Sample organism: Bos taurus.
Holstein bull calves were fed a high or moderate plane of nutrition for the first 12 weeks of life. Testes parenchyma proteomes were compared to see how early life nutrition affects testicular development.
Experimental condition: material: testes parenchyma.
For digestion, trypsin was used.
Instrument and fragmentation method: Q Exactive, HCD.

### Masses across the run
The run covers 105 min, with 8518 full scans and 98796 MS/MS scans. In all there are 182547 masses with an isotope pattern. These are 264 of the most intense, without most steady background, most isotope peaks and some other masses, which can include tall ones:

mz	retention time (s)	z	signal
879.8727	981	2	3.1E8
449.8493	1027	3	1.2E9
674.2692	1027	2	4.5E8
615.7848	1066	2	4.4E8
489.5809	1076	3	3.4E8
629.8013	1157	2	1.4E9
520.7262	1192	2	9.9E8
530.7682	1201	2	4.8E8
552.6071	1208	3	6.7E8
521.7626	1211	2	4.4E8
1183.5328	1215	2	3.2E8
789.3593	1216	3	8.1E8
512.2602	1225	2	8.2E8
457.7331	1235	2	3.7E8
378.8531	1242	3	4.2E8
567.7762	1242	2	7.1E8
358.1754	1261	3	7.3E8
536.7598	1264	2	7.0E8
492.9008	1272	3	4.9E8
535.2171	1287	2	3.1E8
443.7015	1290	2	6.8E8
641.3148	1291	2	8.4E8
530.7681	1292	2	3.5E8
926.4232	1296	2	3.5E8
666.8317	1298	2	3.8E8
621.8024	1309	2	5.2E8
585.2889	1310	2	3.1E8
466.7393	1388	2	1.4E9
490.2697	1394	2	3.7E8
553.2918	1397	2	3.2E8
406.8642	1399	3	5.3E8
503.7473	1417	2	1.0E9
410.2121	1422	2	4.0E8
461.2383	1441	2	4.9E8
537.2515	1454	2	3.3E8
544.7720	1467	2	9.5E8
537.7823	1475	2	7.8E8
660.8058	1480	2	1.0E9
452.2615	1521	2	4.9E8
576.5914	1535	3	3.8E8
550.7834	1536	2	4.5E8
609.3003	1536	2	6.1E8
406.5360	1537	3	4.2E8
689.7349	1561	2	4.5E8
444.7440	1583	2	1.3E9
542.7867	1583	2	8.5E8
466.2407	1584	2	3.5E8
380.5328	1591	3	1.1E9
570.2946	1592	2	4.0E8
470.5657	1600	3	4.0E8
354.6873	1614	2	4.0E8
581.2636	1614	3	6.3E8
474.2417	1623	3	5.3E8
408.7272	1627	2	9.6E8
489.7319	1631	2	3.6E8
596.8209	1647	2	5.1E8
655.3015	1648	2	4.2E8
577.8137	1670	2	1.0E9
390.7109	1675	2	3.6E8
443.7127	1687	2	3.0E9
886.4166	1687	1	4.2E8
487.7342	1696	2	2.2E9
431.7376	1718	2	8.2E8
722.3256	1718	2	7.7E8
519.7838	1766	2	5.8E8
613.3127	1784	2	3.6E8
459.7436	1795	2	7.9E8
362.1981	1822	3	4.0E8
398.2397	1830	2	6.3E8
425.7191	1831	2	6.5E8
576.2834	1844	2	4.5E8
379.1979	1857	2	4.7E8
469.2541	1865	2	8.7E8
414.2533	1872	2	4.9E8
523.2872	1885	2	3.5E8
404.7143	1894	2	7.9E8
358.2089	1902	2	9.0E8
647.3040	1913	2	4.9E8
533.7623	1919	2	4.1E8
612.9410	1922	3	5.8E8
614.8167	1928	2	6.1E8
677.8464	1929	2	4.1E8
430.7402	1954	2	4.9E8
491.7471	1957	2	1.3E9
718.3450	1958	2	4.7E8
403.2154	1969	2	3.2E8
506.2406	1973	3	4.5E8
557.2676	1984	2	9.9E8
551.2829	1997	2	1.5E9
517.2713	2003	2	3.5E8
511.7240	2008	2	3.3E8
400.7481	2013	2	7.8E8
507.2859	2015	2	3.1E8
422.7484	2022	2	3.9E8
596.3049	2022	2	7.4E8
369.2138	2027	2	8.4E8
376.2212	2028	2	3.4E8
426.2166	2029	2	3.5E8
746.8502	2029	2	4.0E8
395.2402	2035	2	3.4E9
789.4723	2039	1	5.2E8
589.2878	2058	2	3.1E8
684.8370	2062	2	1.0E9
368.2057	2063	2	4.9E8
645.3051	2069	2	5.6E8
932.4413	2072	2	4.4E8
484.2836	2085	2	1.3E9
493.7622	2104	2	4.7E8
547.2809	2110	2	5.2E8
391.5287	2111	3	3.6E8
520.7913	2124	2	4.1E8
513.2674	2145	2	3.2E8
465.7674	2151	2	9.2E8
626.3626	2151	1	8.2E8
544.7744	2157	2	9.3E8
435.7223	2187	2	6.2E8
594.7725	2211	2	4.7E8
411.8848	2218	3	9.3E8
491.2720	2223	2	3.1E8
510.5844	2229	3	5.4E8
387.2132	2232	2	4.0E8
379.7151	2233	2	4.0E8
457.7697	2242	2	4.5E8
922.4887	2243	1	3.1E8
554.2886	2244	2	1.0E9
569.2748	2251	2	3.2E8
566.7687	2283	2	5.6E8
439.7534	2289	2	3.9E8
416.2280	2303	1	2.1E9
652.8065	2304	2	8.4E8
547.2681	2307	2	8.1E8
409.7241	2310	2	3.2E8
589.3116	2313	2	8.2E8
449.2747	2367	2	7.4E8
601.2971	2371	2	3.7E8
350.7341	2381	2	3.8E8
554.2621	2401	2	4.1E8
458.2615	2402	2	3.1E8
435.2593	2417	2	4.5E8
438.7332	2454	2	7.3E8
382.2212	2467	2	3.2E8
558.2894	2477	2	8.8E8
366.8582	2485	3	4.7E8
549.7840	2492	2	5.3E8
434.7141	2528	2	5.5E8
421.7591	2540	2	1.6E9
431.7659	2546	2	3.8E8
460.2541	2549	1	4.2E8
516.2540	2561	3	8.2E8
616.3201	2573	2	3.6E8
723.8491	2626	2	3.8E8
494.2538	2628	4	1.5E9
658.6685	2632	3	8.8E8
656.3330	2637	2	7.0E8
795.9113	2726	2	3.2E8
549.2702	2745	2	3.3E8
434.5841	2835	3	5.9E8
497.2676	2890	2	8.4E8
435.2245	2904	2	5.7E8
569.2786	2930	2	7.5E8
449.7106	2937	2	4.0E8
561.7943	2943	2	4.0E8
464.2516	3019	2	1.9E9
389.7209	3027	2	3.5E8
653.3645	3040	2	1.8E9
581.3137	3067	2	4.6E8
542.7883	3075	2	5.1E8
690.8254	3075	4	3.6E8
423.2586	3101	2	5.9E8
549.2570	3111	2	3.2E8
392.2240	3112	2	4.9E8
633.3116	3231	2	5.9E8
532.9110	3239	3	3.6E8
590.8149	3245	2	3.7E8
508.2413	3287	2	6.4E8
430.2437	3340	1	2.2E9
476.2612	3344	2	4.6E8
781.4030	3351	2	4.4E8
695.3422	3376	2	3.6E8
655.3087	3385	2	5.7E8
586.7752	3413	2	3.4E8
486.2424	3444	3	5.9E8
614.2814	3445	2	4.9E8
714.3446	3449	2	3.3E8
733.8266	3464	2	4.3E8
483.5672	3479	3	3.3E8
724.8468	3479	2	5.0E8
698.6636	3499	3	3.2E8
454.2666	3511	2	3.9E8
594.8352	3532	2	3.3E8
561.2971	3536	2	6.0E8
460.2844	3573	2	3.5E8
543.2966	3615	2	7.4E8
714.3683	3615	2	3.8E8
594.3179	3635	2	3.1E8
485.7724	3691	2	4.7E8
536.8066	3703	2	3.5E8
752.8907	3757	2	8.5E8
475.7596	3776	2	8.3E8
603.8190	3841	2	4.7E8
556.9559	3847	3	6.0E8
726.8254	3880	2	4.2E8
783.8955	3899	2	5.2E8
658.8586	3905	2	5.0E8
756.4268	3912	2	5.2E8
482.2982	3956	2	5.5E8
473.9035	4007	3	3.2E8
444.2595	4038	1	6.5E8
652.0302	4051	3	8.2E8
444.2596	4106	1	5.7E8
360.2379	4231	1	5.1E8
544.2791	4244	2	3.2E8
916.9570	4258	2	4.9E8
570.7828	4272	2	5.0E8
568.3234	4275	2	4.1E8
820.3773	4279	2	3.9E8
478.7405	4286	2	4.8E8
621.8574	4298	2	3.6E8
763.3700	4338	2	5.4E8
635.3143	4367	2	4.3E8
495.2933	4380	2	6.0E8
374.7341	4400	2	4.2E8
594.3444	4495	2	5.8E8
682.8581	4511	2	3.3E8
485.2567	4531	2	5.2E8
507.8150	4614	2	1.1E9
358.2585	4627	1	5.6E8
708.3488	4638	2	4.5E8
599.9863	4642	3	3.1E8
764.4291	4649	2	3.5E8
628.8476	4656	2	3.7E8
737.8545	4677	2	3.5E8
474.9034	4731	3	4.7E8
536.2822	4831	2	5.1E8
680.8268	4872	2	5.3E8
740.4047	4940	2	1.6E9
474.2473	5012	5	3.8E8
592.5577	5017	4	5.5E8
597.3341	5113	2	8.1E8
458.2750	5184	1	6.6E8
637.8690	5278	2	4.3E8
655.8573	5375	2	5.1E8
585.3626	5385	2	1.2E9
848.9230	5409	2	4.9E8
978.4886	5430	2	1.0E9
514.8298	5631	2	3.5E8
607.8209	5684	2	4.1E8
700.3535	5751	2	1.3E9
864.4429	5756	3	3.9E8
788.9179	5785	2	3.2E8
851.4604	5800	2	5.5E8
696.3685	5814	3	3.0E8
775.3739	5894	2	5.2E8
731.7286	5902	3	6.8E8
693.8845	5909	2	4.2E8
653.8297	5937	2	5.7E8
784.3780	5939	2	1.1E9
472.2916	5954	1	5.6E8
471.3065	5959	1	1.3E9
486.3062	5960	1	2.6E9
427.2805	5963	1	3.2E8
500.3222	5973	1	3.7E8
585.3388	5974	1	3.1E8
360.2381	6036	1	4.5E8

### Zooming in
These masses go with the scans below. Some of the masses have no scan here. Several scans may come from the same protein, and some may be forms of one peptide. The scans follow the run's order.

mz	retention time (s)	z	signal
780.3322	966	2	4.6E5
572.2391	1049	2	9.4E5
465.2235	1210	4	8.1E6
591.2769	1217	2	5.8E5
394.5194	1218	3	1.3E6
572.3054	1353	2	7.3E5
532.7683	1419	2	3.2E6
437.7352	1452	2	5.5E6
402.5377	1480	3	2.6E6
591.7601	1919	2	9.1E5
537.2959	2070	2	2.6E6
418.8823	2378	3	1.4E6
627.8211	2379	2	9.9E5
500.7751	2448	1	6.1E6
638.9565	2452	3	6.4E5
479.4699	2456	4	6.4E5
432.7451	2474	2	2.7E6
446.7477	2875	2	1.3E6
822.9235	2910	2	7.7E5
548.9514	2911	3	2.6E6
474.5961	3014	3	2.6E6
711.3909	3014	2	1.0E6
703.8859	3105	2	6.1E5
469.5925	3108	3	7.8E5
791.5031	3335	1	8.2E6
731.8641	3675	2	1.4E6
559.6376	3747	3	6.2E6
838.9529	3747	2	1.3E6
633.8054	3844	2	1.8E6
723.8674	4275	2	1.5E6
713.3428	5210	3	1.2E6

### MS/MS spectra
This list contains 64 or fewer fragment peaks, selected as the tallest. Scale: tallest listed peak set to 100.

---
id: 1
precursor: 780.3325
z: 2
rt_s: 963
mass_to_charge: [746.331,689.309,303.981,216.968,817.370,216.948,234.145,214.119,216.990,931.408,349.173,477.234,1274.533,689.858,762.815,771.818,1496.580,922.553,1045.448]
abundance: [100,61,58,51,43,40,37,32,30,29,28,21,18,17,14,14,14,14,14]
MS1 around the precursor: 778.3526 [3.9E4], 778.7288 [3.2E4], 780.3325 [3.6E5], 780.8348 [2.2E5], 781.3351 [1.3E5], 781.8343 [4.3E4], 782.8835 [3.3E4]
Peptide candidates: no peptide assigned

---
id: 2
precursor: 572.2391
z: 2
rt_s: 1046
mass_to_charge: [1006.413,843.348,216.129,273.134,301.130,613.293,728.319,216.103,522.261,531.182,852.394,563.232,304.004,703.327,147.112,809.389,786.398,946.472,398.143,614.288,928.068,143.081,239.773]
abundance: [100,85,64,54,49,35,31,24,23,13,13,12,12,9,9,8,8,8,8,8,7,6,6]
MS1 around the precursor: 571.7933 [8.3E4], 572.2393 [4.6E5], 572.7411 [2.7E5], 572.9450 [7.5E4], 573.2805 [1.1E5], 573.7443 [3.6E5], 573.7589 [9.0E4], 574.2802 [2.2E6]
Peptide candidates:
1. HYDDYSSTR	0.99
From: Rbmy (D3JUI7)
Fragment ions: y5+ at 613.293, y6+ at 728.319, y7+ at 843.348, y8+ at 1006.413, b2+ at 301.130, b4+ at 531.182, b3-H2O+ at 398.143, a2+ at 273.134, p-H2O++ at 563.232

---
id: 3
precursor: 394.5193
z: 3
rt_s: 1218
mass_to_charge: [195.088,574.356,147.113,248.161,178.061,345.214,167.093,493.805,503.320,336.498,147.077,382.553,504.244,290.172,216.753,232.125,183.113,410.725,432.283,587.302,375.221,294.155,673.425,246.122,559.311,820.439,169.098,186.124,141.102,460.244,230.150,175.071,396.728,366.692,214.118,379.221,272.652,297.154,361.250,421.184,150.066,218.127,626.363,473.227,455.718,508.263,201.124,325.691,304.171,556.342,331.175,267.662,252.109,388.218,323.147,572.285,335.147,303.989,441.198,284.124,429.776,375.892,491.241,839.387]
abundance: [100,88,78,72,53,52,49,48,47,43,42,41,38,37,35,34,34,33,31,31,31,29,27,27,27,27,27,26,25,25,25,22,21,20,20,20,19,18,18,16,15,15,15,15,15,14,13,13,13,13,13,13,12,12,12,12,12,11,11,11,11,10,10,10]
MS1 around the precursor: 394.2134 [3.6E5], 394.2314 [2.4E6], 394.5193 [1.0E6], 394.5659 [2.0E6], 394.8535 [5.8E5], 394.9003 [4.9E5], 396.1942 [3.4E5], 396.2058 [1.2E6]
Peptide candidates:
1. SSPADHPDLDK	0.99
From: Tetratricopeptide repeat protein 28 (TTC28, A0AAA9TK30)
Fragment ions: y1+ at 147.113, y3+ at 375.221, y5+ at 587.302, y5++ at 294.155, y7+ at 839.387, y8++ at 455.718, y9++ at 504.244, y9+++ at 336.498, b2+ at 175.071, y4-NH3+ at 473.227, a2+ at 147.077

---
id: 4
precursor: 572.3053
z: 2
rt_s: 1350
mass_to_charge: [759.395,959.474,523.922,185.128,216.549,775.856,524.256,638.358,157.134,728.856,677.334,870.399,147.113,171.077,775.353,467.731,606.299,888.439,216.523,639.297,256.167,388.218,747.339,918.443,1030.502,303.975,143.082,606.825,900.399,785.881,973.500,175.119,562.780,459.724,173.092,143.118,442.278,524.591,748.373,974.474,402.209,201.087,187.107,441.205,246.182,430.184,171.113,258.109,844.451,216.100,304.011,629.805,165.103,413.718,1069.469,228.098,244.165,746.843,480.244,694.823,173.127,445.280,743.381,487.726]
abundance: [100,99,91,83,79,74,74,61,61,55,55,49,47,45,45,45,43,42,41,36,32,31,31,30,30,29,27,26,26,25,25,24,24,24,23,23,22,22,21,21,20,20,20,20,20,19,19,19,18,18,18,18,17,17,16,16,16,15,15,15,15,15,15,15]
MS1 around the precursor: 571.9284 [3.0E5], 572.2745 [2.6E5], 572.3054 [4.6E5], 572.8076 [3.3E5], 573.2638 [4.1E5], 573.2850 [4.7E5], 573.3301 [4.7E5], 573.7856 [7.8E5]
Peptide candidates:
1. LAAEGEQAQVK	0.99
From: Transcription factor E4F1 (E4F1, E1BH42)
Fragment ions: y1+ at 147.113, y2+ at 246.182, y4+ at 445.280, y7+ at 759.395, y8+ at 888.439, y9+ at 959.474, y9++ at 480.244, y10+ at 1030.502, b2+ at 185.128, b3+ at 256.167, a2+ at 157.134, AEG internal at 258.109

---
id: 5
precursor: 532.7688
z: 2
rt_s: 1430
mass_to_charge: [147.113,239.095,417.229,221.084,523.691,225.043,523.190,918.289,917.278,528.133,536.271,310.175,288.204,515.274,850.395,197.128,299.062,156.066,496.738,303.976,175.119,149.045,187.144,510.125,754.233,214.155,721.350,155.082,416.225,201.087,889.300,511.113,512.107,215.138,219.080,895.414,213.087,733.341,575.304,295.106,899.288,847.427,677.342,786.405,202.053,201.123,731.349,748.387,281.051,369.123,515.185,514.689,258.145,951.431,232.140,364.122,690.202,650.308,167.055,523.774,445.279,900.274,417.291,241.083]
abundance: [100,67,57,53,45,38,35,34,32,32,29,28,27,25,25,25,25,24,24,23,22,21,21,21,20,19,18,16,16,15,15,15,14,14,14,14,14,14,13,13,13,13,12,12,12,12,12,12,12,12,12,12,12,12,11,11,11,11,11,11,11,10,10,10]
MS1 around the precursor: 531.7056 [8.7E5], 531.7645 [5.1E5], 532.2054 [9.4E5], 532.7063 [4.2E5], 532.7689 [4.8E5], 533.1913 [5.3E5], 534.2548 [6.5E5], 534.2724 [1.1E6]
Peptide candidates:
1. LTEM(ox)EGQLK	0.99
From: Uveal autoantigen with coiled-coil domains and ankyrin repeats protein (UACA, Q8HYY4)
Fragment ions: y1+ at 147.113, y4+ at 445.279, y6+ at 721.350, y7+ at 850.395, y8+ at 951.431, b2+ at 215.138, b2-H2O+ at 197.128, a2+ at 187.144

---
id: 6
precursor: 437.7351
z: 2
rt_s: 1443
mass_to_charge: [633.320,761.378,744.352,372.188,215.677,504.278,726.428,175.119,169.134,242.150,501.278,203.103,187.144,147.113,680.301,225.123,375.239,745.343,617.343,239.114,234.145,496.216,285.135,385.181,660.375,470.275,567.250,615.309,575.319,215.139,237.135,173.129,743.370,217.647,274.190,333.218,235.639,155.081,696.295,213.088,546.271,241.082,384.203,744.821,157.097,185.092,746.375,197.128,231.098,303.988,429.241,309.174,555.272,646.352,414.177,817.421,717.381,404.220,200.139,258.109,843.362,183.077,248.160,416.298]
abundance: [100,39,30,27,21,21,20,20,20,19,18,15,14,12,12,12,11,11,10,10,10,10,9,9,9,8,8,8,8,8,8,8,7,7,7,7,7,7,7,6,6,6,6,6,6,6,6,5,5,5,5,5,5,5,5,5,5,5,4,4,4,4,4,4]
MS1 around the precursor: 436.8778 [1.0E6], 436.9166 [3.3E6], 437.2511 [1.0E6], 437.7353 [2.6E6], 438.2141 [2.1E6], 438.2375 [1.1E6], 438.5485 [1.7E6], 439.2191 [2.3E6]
Peptide candidates:
1. IQEESLR	0.98
From: Eukaryotic translation initiation factor 3 subunit C (EIF3C, Q3SYW6)
Fragment ions: y1+ at 175.119, y3+ at 375.239, y4+ at 504.278, y5+ at 633.320, y6+ at 761.378, b2+ at 242.150, y5-H2O+ at 615.309, y6-H2O+ at 743.370, y6-NH3+ at 744.352, y6-H2O++ at 372.188, b2-NH3+ at 225.123, QE internal at 258.109
Likely co-fragmented peptide: HTEQAEFHVSK, charge 3, m/z 438.21; its peaks: y1+ at 147.113, y2+ at 234.145, b2+ at 239.114, y4+ at 470.275, b4+ at 496.216, b5+ at 567.250, y5+ at 617.343, b6+ at 696.295, y7+ at 817.421, b7+ at 843.362

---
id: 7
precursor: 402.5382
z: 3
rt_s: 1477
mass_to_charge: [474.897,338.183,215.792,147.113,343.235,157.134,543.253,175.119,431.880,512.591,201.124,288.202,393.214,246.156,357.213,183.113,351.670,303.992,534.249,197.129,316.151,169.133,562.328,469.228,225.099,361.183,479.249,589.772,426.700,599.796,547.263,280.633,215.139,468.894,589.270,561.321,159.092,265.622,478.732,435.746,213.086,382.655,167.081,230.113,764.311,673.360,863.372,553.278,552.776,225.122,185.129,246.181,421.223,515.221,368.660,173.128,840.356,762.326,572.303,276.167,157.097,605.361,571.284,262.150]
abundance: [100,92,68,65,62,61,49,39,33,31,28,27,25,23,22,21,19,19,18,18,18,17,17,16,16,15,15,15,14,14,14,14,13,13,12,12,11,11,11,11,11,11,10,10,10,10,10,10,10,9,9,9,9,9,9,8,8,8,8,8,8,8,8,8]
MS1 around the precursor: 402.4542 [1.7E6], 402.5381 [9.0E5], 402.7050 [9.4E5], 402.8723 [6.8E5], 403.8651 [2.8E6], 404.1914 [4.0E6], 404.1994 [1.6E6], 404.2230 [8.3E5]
Peptide candidates:
1. TM(ox)SHQYVPVK	0.90
From: Uveal autoantigen with coiled-coil domains and ankyrin repeats protein (UACA, Q8HYY4)
Fragment ions: y1+ at 147.113, y2+ at 246.181, y3+ at 343.235, y5+ at 605.361, y7++ at 435.746, y9++ at 552.776, b6+ at 764.311, b6++ at 382.655, b7+ at 863.372, y9++ iso1 at 553.278

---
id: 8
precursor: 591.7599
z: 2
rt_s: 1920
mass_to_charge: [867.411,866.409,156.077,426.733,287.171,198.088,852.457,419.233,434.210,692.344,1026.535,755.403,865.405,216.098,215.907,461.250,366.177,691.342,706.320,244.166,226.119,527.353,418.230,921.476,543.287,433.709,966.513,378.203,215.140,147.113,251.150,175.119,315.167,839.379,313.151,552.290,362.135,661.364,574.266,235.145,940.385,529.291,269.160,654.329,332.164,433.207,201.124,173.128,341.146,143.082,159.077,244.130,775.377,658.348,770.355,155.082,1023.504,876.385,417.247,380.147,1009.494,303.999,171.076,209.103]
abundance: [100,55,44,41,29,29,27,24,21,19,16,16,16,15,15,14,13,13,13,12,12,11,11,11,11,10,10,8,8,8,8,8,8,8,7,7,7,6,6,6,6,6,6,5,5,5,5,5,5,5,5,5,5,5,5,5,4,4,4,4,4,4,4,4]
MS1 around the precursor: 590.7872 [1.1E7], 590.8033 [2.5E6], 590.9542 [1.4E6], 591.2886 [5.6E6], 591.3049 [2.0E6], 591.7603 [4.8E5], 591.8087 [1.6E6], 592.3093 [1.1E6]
Peptide candidates:
1. ELSM(ox)C(cam)ELER	0.90
From: Uveal autoantigen with coiled-coil domains and ankyrin repeats protein (UACA, Q8HYY4)
Fragment ions: y1+ at 175.119, y3+ at 417.247, y5+ at 706.320, y7+ at 940.385, y7-CH4SO+ at 876.385, a2+ at 215.140

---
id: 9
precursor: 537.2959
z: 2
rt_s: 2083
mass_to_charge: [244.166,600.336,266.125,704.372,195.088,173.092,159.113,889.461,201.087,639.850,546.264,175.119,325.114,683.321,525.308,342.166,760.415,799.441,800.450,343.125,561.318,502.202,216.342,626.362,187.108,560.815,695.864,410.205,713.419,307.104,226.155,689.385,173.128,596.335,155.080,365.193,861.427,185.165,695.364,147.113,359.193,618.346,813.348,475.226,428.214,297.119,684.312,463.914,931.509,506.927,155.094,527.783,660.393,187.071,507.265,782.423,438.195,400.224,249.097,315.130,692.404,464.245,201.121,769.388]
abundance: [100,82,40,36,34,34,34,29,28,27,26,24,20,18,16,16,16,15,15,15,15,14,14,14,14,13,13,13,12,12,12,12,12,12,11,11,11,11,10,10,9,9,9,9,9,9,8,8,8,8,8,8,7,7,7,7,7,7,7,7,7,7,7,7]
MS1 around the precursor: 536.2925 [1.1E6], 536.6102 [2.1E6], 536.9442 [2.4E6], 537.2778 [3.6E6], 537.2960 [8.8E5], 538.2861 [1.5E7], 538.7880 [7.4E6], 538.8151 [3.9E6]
Peptide candidates:
1. SVSVTQLDPK	0.99
From: Actin-binding protein WASF1 (WASF1, Q0IIJ3)
Fragment ions: y1+ at 147.113, y2+ at 244.166, y3+ at 359.193, y5+ at 600.336, y7+ at 800.450, b2+ at 187.108, y2-H2O+ at 226.155, y3-NH3+ at 342.166, a2+ at 159.113

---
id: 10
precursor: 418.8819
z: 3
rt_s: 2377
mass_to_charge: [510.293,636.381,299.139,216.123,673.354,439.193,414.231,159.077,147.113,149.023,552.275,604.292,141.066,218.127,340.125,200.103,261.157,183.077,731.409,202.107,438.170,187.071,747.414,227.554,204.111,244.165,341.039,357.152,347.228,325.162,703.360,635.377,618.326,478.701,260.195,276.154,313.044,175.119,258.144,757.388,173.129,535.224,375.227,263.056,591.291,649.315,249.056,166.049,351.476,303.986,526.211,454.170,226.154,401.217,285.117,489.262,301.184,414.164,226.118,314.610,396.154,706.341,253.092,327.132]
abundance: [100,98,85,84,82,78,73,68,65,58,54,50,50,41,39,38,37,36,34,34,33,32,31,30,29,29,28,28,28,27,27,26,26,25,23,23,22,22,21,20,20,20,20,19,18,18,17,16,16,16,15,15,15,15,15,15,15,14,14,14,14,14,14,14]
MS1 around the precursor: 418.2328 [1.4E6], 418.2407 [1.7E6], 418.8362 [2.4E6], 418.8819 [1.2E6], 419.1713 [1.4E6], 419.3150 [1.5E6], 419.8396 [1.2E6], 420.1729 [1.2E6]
Peptide candidates:
1. SHDVIVDDLNK	0.99
From: Uveal autoantigen with coiled-coil domains and ankyrin repeats protein (UACA, Q8HYY4)
Fragment ions: y1+ at 147.113, y2+ at 261.157, y4+ at 489.262, y5+ at 604.292, y6+ at 703.360, b3+ at 340.125, b4+ at 439.193, b5+ at 552.275

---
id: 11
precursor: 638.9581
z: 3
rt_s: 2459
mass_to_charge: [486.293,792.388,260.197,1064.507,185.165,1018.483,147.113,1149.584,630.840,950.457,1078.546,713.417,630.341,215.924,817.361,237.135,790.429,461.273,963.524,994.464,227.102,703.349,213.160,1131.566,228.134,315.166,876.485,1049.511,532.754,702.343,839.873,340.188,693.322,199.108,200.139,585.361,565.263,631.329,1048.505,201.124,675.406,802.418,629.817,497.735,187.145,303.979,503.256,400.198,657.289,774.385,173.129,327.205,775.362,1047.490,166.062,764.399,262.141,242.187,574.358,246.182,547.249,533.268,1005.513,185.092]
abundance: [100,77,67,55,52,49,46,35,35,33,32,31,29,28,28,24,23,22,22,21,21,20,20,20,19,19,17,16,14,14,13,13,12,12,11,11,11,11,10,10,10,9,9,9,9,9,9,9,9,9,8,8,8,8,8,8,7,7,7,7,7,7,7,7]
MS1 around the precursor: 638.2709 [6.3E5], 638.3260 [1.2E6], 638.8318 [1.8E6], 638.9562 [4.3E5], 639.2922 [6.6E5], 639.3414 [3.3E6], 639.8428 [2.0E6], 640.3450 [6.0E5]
Peptide candidates:
1. VHYTTPDFHPEGAGAC(cam)R	0.90
From: Sulfatase N-terminal domain-containing protein (LOC516494, A0ABI0NMJ8)
Fragment ions: y8+ at 817.361, y12++ at 657.289, y15++ at 839.873, b2+ at 237.135, b3+ at 400.198

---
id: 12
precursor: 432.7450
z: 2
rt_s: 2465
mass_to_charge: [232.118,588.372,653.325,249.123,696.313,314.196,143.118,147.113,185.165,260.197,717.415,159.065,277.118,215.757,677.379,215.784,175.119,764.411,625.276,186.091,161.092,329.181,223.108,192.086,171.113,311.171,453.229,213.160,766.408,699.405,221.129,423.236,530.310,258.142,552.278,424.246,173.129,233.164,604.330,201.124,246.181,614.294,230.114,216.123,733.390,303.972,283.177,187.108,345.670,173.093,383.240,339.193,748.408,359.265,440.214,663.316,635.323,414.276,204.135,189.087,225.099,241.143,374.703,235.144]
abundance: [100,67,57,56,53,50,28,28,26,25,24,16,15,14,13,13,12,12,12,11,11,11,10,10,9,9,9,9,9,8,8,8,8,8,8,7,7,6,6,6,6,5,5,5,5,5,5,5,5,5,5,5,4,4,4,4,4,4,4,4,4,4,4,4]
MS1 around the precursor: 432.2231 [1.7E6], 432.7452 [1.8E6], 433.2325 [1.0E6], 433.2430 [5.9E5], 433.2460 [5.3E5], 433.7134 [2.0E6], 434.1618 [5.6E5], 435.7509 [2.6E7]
Peptide candidates:
1. FEGATVLK	0.98
From: procollagen-proline 3-dioxygenase (P3H2, A6QLY3)
Fragment ions: y1+ at 147.113, y2+ at 260.197, y3+ at 359.265, y6+ at 588.372, y7+ at 717.415, b2+ at 277.118, y7-H2O+ at 699.405, a2+ at 249.123, GAT internal at 230.114, GATV internal at 329.181
Likely co-fragmented peptide: TSFFHVK, charge 2, m/z 433.23; its peaks: b2+ at 189.087, y2+ at 246.181, y3+ at 383.240, y4+ at 530.310, y5+ at 677.379, y6+ at 764.411

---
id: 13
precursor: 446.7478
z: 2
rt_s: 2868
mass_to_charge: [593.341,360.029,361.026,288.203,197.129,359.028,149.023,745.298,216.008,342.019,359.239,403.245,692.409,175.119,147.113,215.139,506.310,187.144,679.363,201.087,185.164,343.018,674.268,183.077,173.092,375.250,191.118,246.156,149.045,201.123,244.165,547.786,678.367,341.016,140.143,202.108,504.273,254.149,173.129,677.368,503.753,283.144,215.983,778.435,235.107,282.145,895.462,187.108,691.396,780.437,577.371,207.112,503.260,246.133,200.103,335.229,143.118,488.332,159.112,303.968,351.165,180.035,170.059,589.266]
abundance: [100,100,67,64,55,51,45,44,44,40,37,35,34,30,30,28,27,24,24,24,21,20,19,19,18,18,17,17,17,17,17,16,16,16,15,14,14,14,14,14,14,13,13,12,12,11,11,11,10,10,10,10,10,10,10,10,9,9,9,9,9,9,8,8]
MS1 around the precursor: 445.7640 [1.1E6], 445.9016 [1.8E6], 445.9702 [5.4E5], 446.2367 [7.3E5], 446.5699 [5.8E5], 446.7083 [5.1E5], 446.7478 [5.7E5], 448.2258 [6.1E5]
Peptide candidates:
1. EAVSFIAR	0.99
From: Sulfatase N-terminal domain-containing protein (LOC516494, A0ABI0NMJ8)
Fragment ions: y1+ at 175.119, y2+ at 246.156, y3+ at 359.239, y4+ at 506.310, y5+ at 593.341, y6+ at 692.409, b2+ at 201.087, b2-H2O+ at 183.077, b3-H2O+ at 282.145, a2+ at 173.092

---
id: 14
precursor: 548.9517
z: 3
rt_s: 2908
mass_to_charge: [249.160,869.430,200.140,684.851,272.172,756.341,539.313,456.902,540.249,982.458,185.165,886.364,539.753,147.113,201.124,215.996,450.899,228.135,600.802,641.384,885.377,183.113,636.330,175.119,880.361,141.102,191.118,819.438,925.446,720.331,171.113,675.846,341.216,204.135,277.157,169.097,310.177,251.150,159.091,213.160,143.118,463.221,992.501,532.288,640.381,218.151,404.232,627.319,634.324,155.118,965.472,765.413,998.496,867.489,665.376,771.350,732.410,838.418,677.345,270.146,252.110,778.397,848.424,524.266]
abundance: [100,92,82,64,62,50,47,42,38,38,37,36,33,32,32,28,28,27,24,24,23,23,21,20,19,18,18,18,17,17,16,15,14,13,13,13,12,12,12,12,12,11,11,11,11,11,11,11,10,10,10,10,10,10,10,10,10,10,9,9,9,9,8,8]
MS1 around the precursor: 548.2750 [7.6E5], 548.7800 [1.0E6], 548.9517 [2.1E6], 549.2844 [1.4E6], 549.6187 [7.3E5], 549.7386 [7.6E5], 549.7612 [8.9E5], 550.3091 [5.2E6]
Peptide candidates:
1. YIPATTEHTVQWAK	0.99
From: Ubiquitin like modifier activating enzyme 7 (UBA7, F6Q4D3)
Fragment ions: y1+ at 147.113, y2+ at 218.151, y3+ at 404.232, y4+ at 532.288, y6+ at 732.410, y8+ at 998.496, y10++ at 600.802, y11++ at 636.330, y12++ at 684.851, y12+++ at 456.902, b2+ at 277.157, y2-H2O+ at 200.140, y2-NH3+ at 201.124, y11-H2O++ at 627.319, y12-H2O++ at 675.846, a2+ at 249.160, PAT internal at 270.146, Imm-W at 159.091

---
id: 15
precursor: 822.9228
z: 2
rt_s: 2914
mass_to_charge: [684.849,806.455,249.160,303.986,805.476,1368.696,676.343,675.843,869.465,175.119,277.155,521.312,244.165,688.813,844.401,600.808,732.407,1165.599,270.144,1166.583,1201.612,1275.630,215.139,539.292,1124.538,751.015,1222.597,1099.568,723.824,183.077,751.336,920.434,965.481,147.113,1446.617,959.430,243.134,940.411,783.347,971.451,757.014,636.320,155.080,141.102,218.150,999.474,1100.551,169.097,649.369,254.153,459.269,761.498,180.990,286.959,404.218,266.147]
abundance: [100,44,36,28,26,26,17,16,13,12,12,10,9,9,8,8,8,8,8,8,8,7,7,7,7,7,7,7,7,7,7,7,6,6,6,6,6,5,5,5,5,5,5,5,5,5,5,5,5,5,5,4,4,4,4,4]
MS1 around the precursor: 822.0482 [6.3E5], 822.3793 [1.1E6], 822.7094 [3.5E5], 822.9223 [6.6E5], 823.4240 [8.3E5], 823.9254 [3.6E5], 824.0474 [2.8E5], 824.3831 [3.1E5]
The same neutral mass as scan 14, in a different charge state and at about the same time. The peaks in common include that scan's b2+, y1+, y2+, y6+, y10++, y11++ and y12++.
Peptide candidates:
1. YIPATTEHTVQWAK	0.99
From: Ubiquitin like modifier activating enzyme 7 (UBA7, F6Q4D3)
Fragment ions: y1+ at 147.113, y2+ at 218.150, y6+ at 732.407, y7+ at 869.465, y10++ at 600.808, y11++ at 636.320, y12+ at 1368.696, y12++ at 684.849, b2+ at 277.155, y12-H2O++ at 675.843, y12-NH3++ at 676.343, a2+ at 249.160, PA-CO internal at 141.102, PA internal at 169.097, PAT internal at 270.144

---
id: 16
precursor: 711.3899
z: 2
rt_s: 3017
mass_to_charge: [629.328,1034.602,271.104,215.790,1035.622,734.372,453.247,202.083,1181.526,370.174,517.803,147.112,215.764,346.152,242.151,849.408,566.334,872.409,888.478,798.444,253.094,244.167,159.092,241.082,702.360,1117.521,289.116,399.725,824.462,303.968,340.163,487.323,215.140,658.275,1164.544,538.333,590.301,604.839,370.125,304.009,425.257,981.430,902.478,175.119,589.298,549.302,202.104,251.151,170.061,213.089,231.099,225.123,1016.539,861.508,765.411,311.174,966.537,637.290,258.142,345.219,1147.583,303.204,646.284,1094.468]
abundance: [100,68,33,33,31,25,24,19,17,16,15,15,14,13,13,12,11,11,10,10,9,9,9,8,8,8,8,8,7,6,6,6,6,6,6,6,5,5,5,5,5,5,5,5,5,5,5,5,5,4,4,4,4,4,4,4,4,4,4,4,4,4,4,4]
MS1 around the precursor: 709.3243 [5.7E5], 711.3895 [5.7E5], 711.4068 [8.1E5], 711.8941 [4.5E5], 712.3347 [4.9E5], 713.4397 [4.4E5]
Peptide candidates:
1. NSSVPLAEHLQVK	0.99
From: Uveal autoantigen with coiled-coil domains and ankyrin repeats protein (UACA, Q8HYY4)
Fragment ions: y1+ at 147.112, y4+ at 487.323, y7+ at 824.462, y9+ at 1034.602, y9++ at 517.803, b2+ at 202.083, b3+ at 289.116, b3-H2O+ at 271.104, b4-H2O+ at 370.174, b12-H2O++ at 629.328
Likely co-fragmented peptide: AAVYNHFISDGVK, charge 2, m/z 710.87; its peaks: b3+ at 242.151, y3+ at 303.204, y7+ at 765.411, y8+ at 902.478

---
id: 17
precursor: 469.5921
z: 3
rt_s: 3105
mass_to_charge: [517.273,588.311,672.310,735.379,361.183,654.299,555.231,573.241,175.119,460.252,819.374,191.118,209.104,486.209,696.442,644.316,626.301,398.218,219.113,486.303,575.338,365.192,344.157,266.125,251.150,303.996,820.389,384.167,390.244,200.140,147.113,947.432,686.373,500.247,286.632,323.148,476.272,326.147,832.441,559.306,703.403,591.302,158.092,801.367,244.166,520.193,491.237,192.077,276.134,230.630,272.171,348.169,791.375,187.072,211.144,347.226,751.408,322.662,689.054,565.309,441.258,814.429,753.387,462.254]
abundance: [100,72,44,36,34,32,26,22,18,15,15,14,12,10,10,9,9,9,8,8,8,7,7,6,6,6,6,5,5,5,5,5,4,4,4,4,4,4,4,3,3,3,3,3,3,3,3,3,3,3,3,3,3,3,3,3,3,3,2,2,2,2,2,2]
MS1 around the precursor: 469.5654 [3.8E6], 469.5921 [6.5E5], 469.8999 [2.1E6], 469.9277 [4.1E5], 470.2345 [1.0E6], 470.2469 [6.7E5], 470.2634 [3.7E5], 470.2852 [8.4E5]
Peptide candidates:
1. QHVPLEQVESLK	0.90
From: Uveal autoantigen with coiled-coil domains and ankyrin repeats protein (UACA, Q8HYY4)
Fragment ions: y1+ at 147.113, y3+ at 347.226, y4+ at 476.272, y6+ at 703.403, b2+ at 266.125, b3+ at 365.192, b4+ at 462.254, b5+ at 575.338, b7+ at 832.441, b3-NH3+ at 348.169, b6-H2O+ at 686.373, b7-H2O+ at 814.429

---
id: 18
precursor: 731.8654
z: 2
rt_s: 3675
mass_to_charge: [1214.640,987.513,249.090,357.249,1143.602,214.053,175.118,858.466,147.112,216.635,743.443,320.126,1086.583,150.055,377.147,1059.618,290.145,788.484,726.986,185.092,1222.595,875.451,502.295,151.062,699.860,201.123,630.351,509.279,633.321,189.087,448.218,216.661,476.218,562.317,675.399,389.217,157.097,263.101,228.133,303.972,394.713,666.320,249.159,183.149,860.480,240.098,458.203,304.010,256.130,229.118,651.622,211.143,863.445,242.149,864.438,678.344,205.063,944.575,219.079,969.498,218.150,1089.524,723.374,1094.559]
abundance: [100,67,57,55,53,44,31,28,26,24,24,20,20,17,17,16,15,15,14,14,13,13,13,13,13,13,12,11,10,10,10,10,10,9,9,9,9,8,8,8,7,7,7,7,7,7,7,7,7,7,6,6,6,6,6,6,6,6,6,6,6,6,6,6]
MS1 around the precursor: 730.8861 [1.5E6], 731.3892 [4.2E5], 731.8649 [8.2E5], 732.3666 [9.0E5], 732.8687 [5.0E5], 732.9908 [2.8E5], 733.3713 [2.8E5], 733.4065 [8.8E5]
Peptide candidates:
1. TM(ox)AGVEDLQLVDR	0.99
From: procollagen-proline 3-dioxygenase (P3H2, A6QLY3)
Fragment ions: y1+ at 175.118, y2+ at 290.145, y3+ at 389.217, y4+ at 502.295, y5+ at 630.351, y6+ at 743.443, y7+ at 858.466, y8+ at 987.513, y9+ at 1086.583, y10+ at 1143.602, y11+ at 1214.640, b2+ at 249.090, b3+ at 320.126, b4+ at 377.147, b5+ at 476.218, y8-H2O+ at 969.498, b2-CH4SO+ at 185.092, b3-CH4SO+ at 256.130, b5-H2O+ at 458.203, p-CH4SO++ at 699.860, GV internal at 157.097, VE-CO internal at 201.123, M(ox)A internal at 219.079, AGV internal at 228.133, VE internal at 229.118, LQ internal at 242.149

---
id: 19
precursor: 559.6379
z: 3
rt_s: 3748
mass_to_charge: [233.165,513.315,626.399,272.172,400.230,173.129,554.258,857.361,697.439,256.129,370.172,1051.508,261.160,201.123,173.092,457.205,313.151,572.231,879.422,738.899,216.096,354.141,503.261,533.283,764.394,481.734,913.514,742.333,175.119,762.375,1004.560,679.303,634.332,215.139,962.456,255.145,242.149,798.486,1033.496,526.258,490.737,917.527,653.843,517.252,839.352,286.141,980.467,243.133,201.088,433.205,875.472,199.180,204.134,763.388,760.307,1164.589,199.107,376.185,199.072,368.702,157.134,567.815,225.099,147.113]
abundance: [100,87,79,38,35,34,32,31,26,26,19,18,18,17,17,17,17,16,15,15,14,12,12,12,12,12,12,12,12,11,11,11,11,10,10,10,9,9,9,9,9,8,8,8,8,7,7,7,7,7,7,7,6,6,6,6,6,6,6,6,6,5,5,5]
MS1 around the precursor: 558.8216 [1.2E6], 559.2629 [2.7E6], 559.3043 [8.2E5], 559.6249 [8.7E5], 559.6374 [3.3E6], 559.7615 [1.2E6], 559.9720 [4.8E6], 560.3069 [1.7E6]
Peptide candidates:
1. TVSHEPLDTALLQPR	0.99
From: Ubiquitin like modifier activating enzyme 7 (UBA7, F6Q4D3)
Fragment ions: y1+ at 175.119, y2+ at 272.172, y3+ at 400.230, y4+ at 513.315, y5+ at 626.399, y6+ at 697.439, y7+ at 798.486, y8+ at 913.514, y13++ at 738.899, b2+ at 201.123, b5+ at 554.258, b7+ at 764.394, b8+ at 879.422, b9+ at 980.467, b9++ at 490.737, b10+ at 1051.508, b10++ at 526.258, b11+ at 1164.589, y2-NH3+ at 255.145, b9-H2O+ at 962.456, b9-H2O++ at 481.734, b10-H2O+ at 1033.496, b10-H2O++ at 517.252, a2+ at 173.129, TA internal at 173.092, SH internal at 225.099, LQ internal at 242.149, SHE internal at 354.141

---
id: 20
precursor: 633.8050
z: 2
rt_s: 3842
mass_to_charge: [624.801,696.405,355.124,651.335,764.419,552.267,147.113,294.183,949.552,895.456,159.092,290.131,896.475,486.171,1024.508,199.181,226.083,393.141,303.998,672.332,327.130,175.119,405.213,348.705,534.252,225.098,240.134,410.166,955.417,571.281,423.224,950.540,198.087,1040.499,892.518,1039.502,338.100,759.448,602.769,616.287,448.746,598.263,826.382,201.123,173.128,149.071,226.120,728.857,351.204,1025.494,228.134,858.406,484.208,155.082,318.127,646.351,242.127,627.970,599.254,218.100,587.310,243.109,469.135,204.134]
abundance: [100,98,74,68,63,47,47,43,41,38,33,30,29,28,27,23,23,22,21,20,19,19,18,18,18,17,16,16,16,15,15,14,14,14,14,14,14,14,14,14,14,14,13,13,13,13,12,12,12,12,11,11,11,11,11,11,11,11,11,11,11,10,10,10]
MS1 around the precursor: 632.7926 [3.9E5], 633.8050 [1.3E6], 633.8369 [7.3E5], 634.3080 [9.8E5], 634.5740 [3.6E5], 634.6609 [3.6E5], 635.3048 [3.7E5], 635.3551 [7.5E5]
Peptide candidates:
1. QNEMLVEEFK	0.65
2. QNEMIVEEFK	0.35
These differ only by I and L, which have the same mass.
From: Uveal autoantigen with coiled-coil domains and ankyrin repeats protein (UACA, Q8HYY4)
Fragment ions for the first candidate: y1+ at 147.113, y2+ at 294.183, y3+ at 423.224, y4+ at 552.267, y5+ at 651.335, y6+ at 764.419, y7+ at 895.456, y8+ at 1024.508, b2+ at 243.109, y3-H2O+ at 405.213, y4-H2O+ at 534.252, b2-H2O+ at 225.098, b2-NH3+ at 226.083, b3-NH3+ at 355.124, b4-NH3+ at 486.171, b5-H2O+ at 598.263, b5-NH3+ at 599.254, b7-H2O+ at 826.382, b8-H2O+ at 955.417, p-H2O++ at 624.801

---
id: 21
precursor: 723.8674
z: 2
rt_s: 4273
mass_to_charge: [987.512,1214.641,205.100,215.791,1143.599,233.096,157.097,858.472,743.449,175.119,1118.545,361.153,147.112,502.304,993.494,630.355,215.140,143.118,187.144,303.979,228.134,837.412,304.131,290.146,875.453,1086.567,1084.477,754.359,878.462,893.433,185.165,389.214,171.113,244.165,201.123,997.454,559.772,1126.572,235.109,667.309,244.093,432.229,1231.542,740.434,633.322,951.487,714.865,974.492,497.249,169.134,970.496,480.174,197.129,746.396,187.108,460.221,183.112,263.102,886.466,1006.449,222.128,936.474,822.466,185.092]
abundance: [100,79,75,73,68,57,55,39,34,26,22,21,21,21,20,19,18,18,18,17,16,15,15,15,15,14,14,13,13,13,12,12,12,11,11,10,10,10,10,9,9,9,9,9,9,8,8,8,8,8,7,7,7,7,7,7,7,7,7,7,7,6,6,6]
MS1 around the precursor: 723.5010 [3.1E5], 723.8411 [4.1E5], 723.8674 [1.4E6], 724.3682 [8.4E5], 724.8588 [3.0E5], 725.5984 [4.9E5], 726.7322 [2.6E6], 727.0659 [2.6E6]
Compared with scan 18, this peptide measures about 16.00 Da lighter. Shared peaks include that scan's y4+, y5+, y6+, y7+, y8+, y9+, y10+ and y11+. Shifted by that mass: that scan's b2+ to 233.096, b3+ to 304.131, b4+ to 361.153, b5+ to 460.221.
Peptide candidates:
1. TMAGVEDLQLVDR	0.99
From: procollagen-proline 3-dioxygenase (P3H2, A6QLY3)
Fragment ions: y1+ at 175.119, y2+ at 290.146, y3+ at 389.214, y4+ at 502.304, y5+ at 630.355, y6+ at 743.449, y7+ at 858.472, y8+ at 987.512, y9+ at 1086.567, y10+ at 1143.599, y11+ at 1214.641, b2+ at 233.096, b3+ at 304.131, b4+ at 361.153, b5+ at 460.221, y8-NH3+ at 970.496, y10-NH3+ at 1126.572, a2+ at 205.100, a5+ at 432.229, p-H2O++ at 714.865, GV internal at 157.097, AGV internal at 228.134

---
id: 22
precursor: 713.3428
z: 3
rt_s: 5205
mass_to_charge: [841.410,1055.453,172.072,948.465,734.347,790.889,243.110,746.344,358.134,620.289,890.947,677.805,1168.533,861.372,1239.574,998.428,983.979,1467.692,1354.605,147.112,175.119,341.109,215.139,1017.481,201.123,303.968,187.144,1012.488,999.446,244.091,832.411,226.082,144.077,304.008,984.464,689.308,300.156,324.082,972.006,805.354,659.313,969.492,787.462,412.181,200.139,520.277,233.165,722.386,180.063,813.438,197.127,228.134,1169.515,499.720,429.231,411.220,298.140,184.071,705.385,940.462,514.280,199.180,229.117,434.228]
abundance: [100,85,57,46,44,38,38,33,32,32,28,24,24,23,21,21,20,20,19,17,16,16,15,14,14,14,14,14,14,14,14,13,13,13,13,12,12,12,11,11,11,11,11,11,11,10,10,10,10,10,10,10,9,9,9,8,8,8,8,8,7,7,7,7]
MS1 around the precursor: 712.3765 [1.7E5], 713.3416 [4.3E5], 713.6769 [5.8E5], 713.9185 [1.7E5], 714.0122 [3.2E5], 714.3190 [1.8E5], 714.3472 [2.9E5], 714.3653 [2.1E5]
Peptide candidates:
1. NGADVTLLDALGHDSSYYAR	0.95
From: Uveal autoantigen with coiled-coil domains and ankyrin repeats protein (UACA, Q8HYY4)
Fragment ions: y1+ at 175.119, y5+ at 659.313, y6+ at 746.344, y7+ at 861.372, y8+ at 998.428, y8++ at 499.720, y9+ at 1055.453, y10+ at 1168.533, y11+ at 1239.574, y11++ at 620.289, y12+ at 1354.605, y12++ at 677.805, y13+ at 1467.692, y13++ at 734.347, y14++ at 790.889, y15++ at 841.410, y16++ at 890.947, y17++ at 948.465, y18++ at 983.979, y19++ at 1012.488, b2+ at 172.072, b3+ at 243.110, b4+ at 358.134, y15-H2O++ at 832.411, b3-NH3+ at 226.082, b4-NH3+ at 341.109, a2+ at 144.077, TL-CO internal at 187.144, TL-H2O internal at 197.127, VT internal at 201.123, TL internal at 215.139, LD internal at 229.117, GAD internal at 244.091, LDA internal at 300.156, DVTL internal at 429.231

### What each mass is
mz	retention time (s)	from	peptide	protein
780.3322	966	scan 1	unassigned	-
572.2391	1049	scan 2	HYDDYSSTR	Rbmy (D3JUI7)
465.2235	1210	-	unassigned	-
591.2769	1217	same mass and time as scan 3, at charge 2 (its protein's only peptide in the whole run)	SSPADHPDLDK	TTC28 (rests on one peptide)
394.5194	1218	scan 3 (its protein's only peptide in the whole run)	SSPADHPDLDK	TTC28 (rests on one peptide)
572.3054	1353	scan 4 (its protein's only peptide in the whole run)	LAAEGEQAQVK	E4F1 (rests on one peptide)
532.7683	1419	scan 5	LTEM(ox)EGQLK	UACA
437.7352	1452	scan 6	IQEESLR	EIF3C
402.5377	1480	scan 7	TM(ox)SHQYVPVK	UACA
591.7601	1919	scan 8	ELSM(ox)C(cam)ELER	UACA
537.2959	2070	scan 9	SVSVTQLDPK	WASF1
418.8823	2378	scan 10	SHDVIVDDLNK	UACA
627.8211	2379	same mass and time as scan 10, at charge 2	SHDVIVDDLNK	UACA
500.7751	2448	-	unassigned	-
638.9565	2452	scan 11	VHYTTPDFHPEGAGAC(cam)R	Sulfatase N-terminal domain-containing protein (A0ABI0NMJ8)
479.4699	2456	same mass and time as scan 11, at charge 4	VHYTTPDFHPEGAGAC(cam)R	Sulfatase N-terminal domain-containing protein (A0ABI0NMJ8)
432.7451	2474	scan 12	FEGATVLK	P3H2
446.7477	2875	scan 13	EAVSFIAR	Sulfatase N-terminal domain-containing protein (A0ABI0NMJ8)
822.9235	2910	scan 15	YIPATTEHTVQWAK	UBA7
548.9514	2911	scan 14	YIPATTEHTVQWAK	UBA7
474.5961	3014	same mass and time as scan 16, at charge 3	NSSVPLAEHLQVK	UACA
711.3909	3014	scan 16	NSSVPLAEHLQVK	UACA
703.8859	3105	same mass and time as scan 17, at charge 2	QHVPLEQVESLK	UACA
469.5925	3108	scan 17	QHVPLEQVESLK	UACA
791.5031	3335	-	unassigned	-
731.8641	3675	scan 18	TM(ox)AGVEDLQLVDR	P3H2
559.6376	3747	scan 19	TVSHEPLDTALLQPR	UBA7
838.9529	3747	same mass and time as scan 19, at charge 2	TVSHEPLDTALLQPR	UBA7
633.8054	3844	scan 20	QNEMLVEEFK (I or L uncertain)	UACA
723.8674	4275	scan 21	TMAGVEDLQLVDR	P3H2
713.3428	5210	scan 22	NGADVTLLDALGHDSSYYAR	UACA

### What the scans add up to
- Scans 5, 7, 8, 10, 16, 17, 20 and 22: 8 peptides of Uveal autoantigen with coiled-coil domains and ankyrin repeats protein (UACA, Q8HYY4). These scans cover residues 209-228, 554-563, 579-587, 594-602, 741-751, 839-848, 1095-1106 and 1146-1158 of its 1401 residues.
- Scans 11 and 13: 2 peptides of Sulfatase N-terminal domain-containing protein (LOC516494, A0ABI0NMJ8). These scans cover residues 281-288 and 480-496 of its 594 residues.
- Scans 12, 18 and 21: 2 peptides of procollagen-proline 3-dioxygenase (P3H2, A6QLY3). These scans cover residues 191-203 and 504-511 of its 706 residues.
- Scans 14, 15 and 19: 2 peptides of Ubiquitin like modifier activating enzyme 7 (UBA7, F6Q4D3). These scans cover residues 261-275 and 601-614 of its 1001 residues.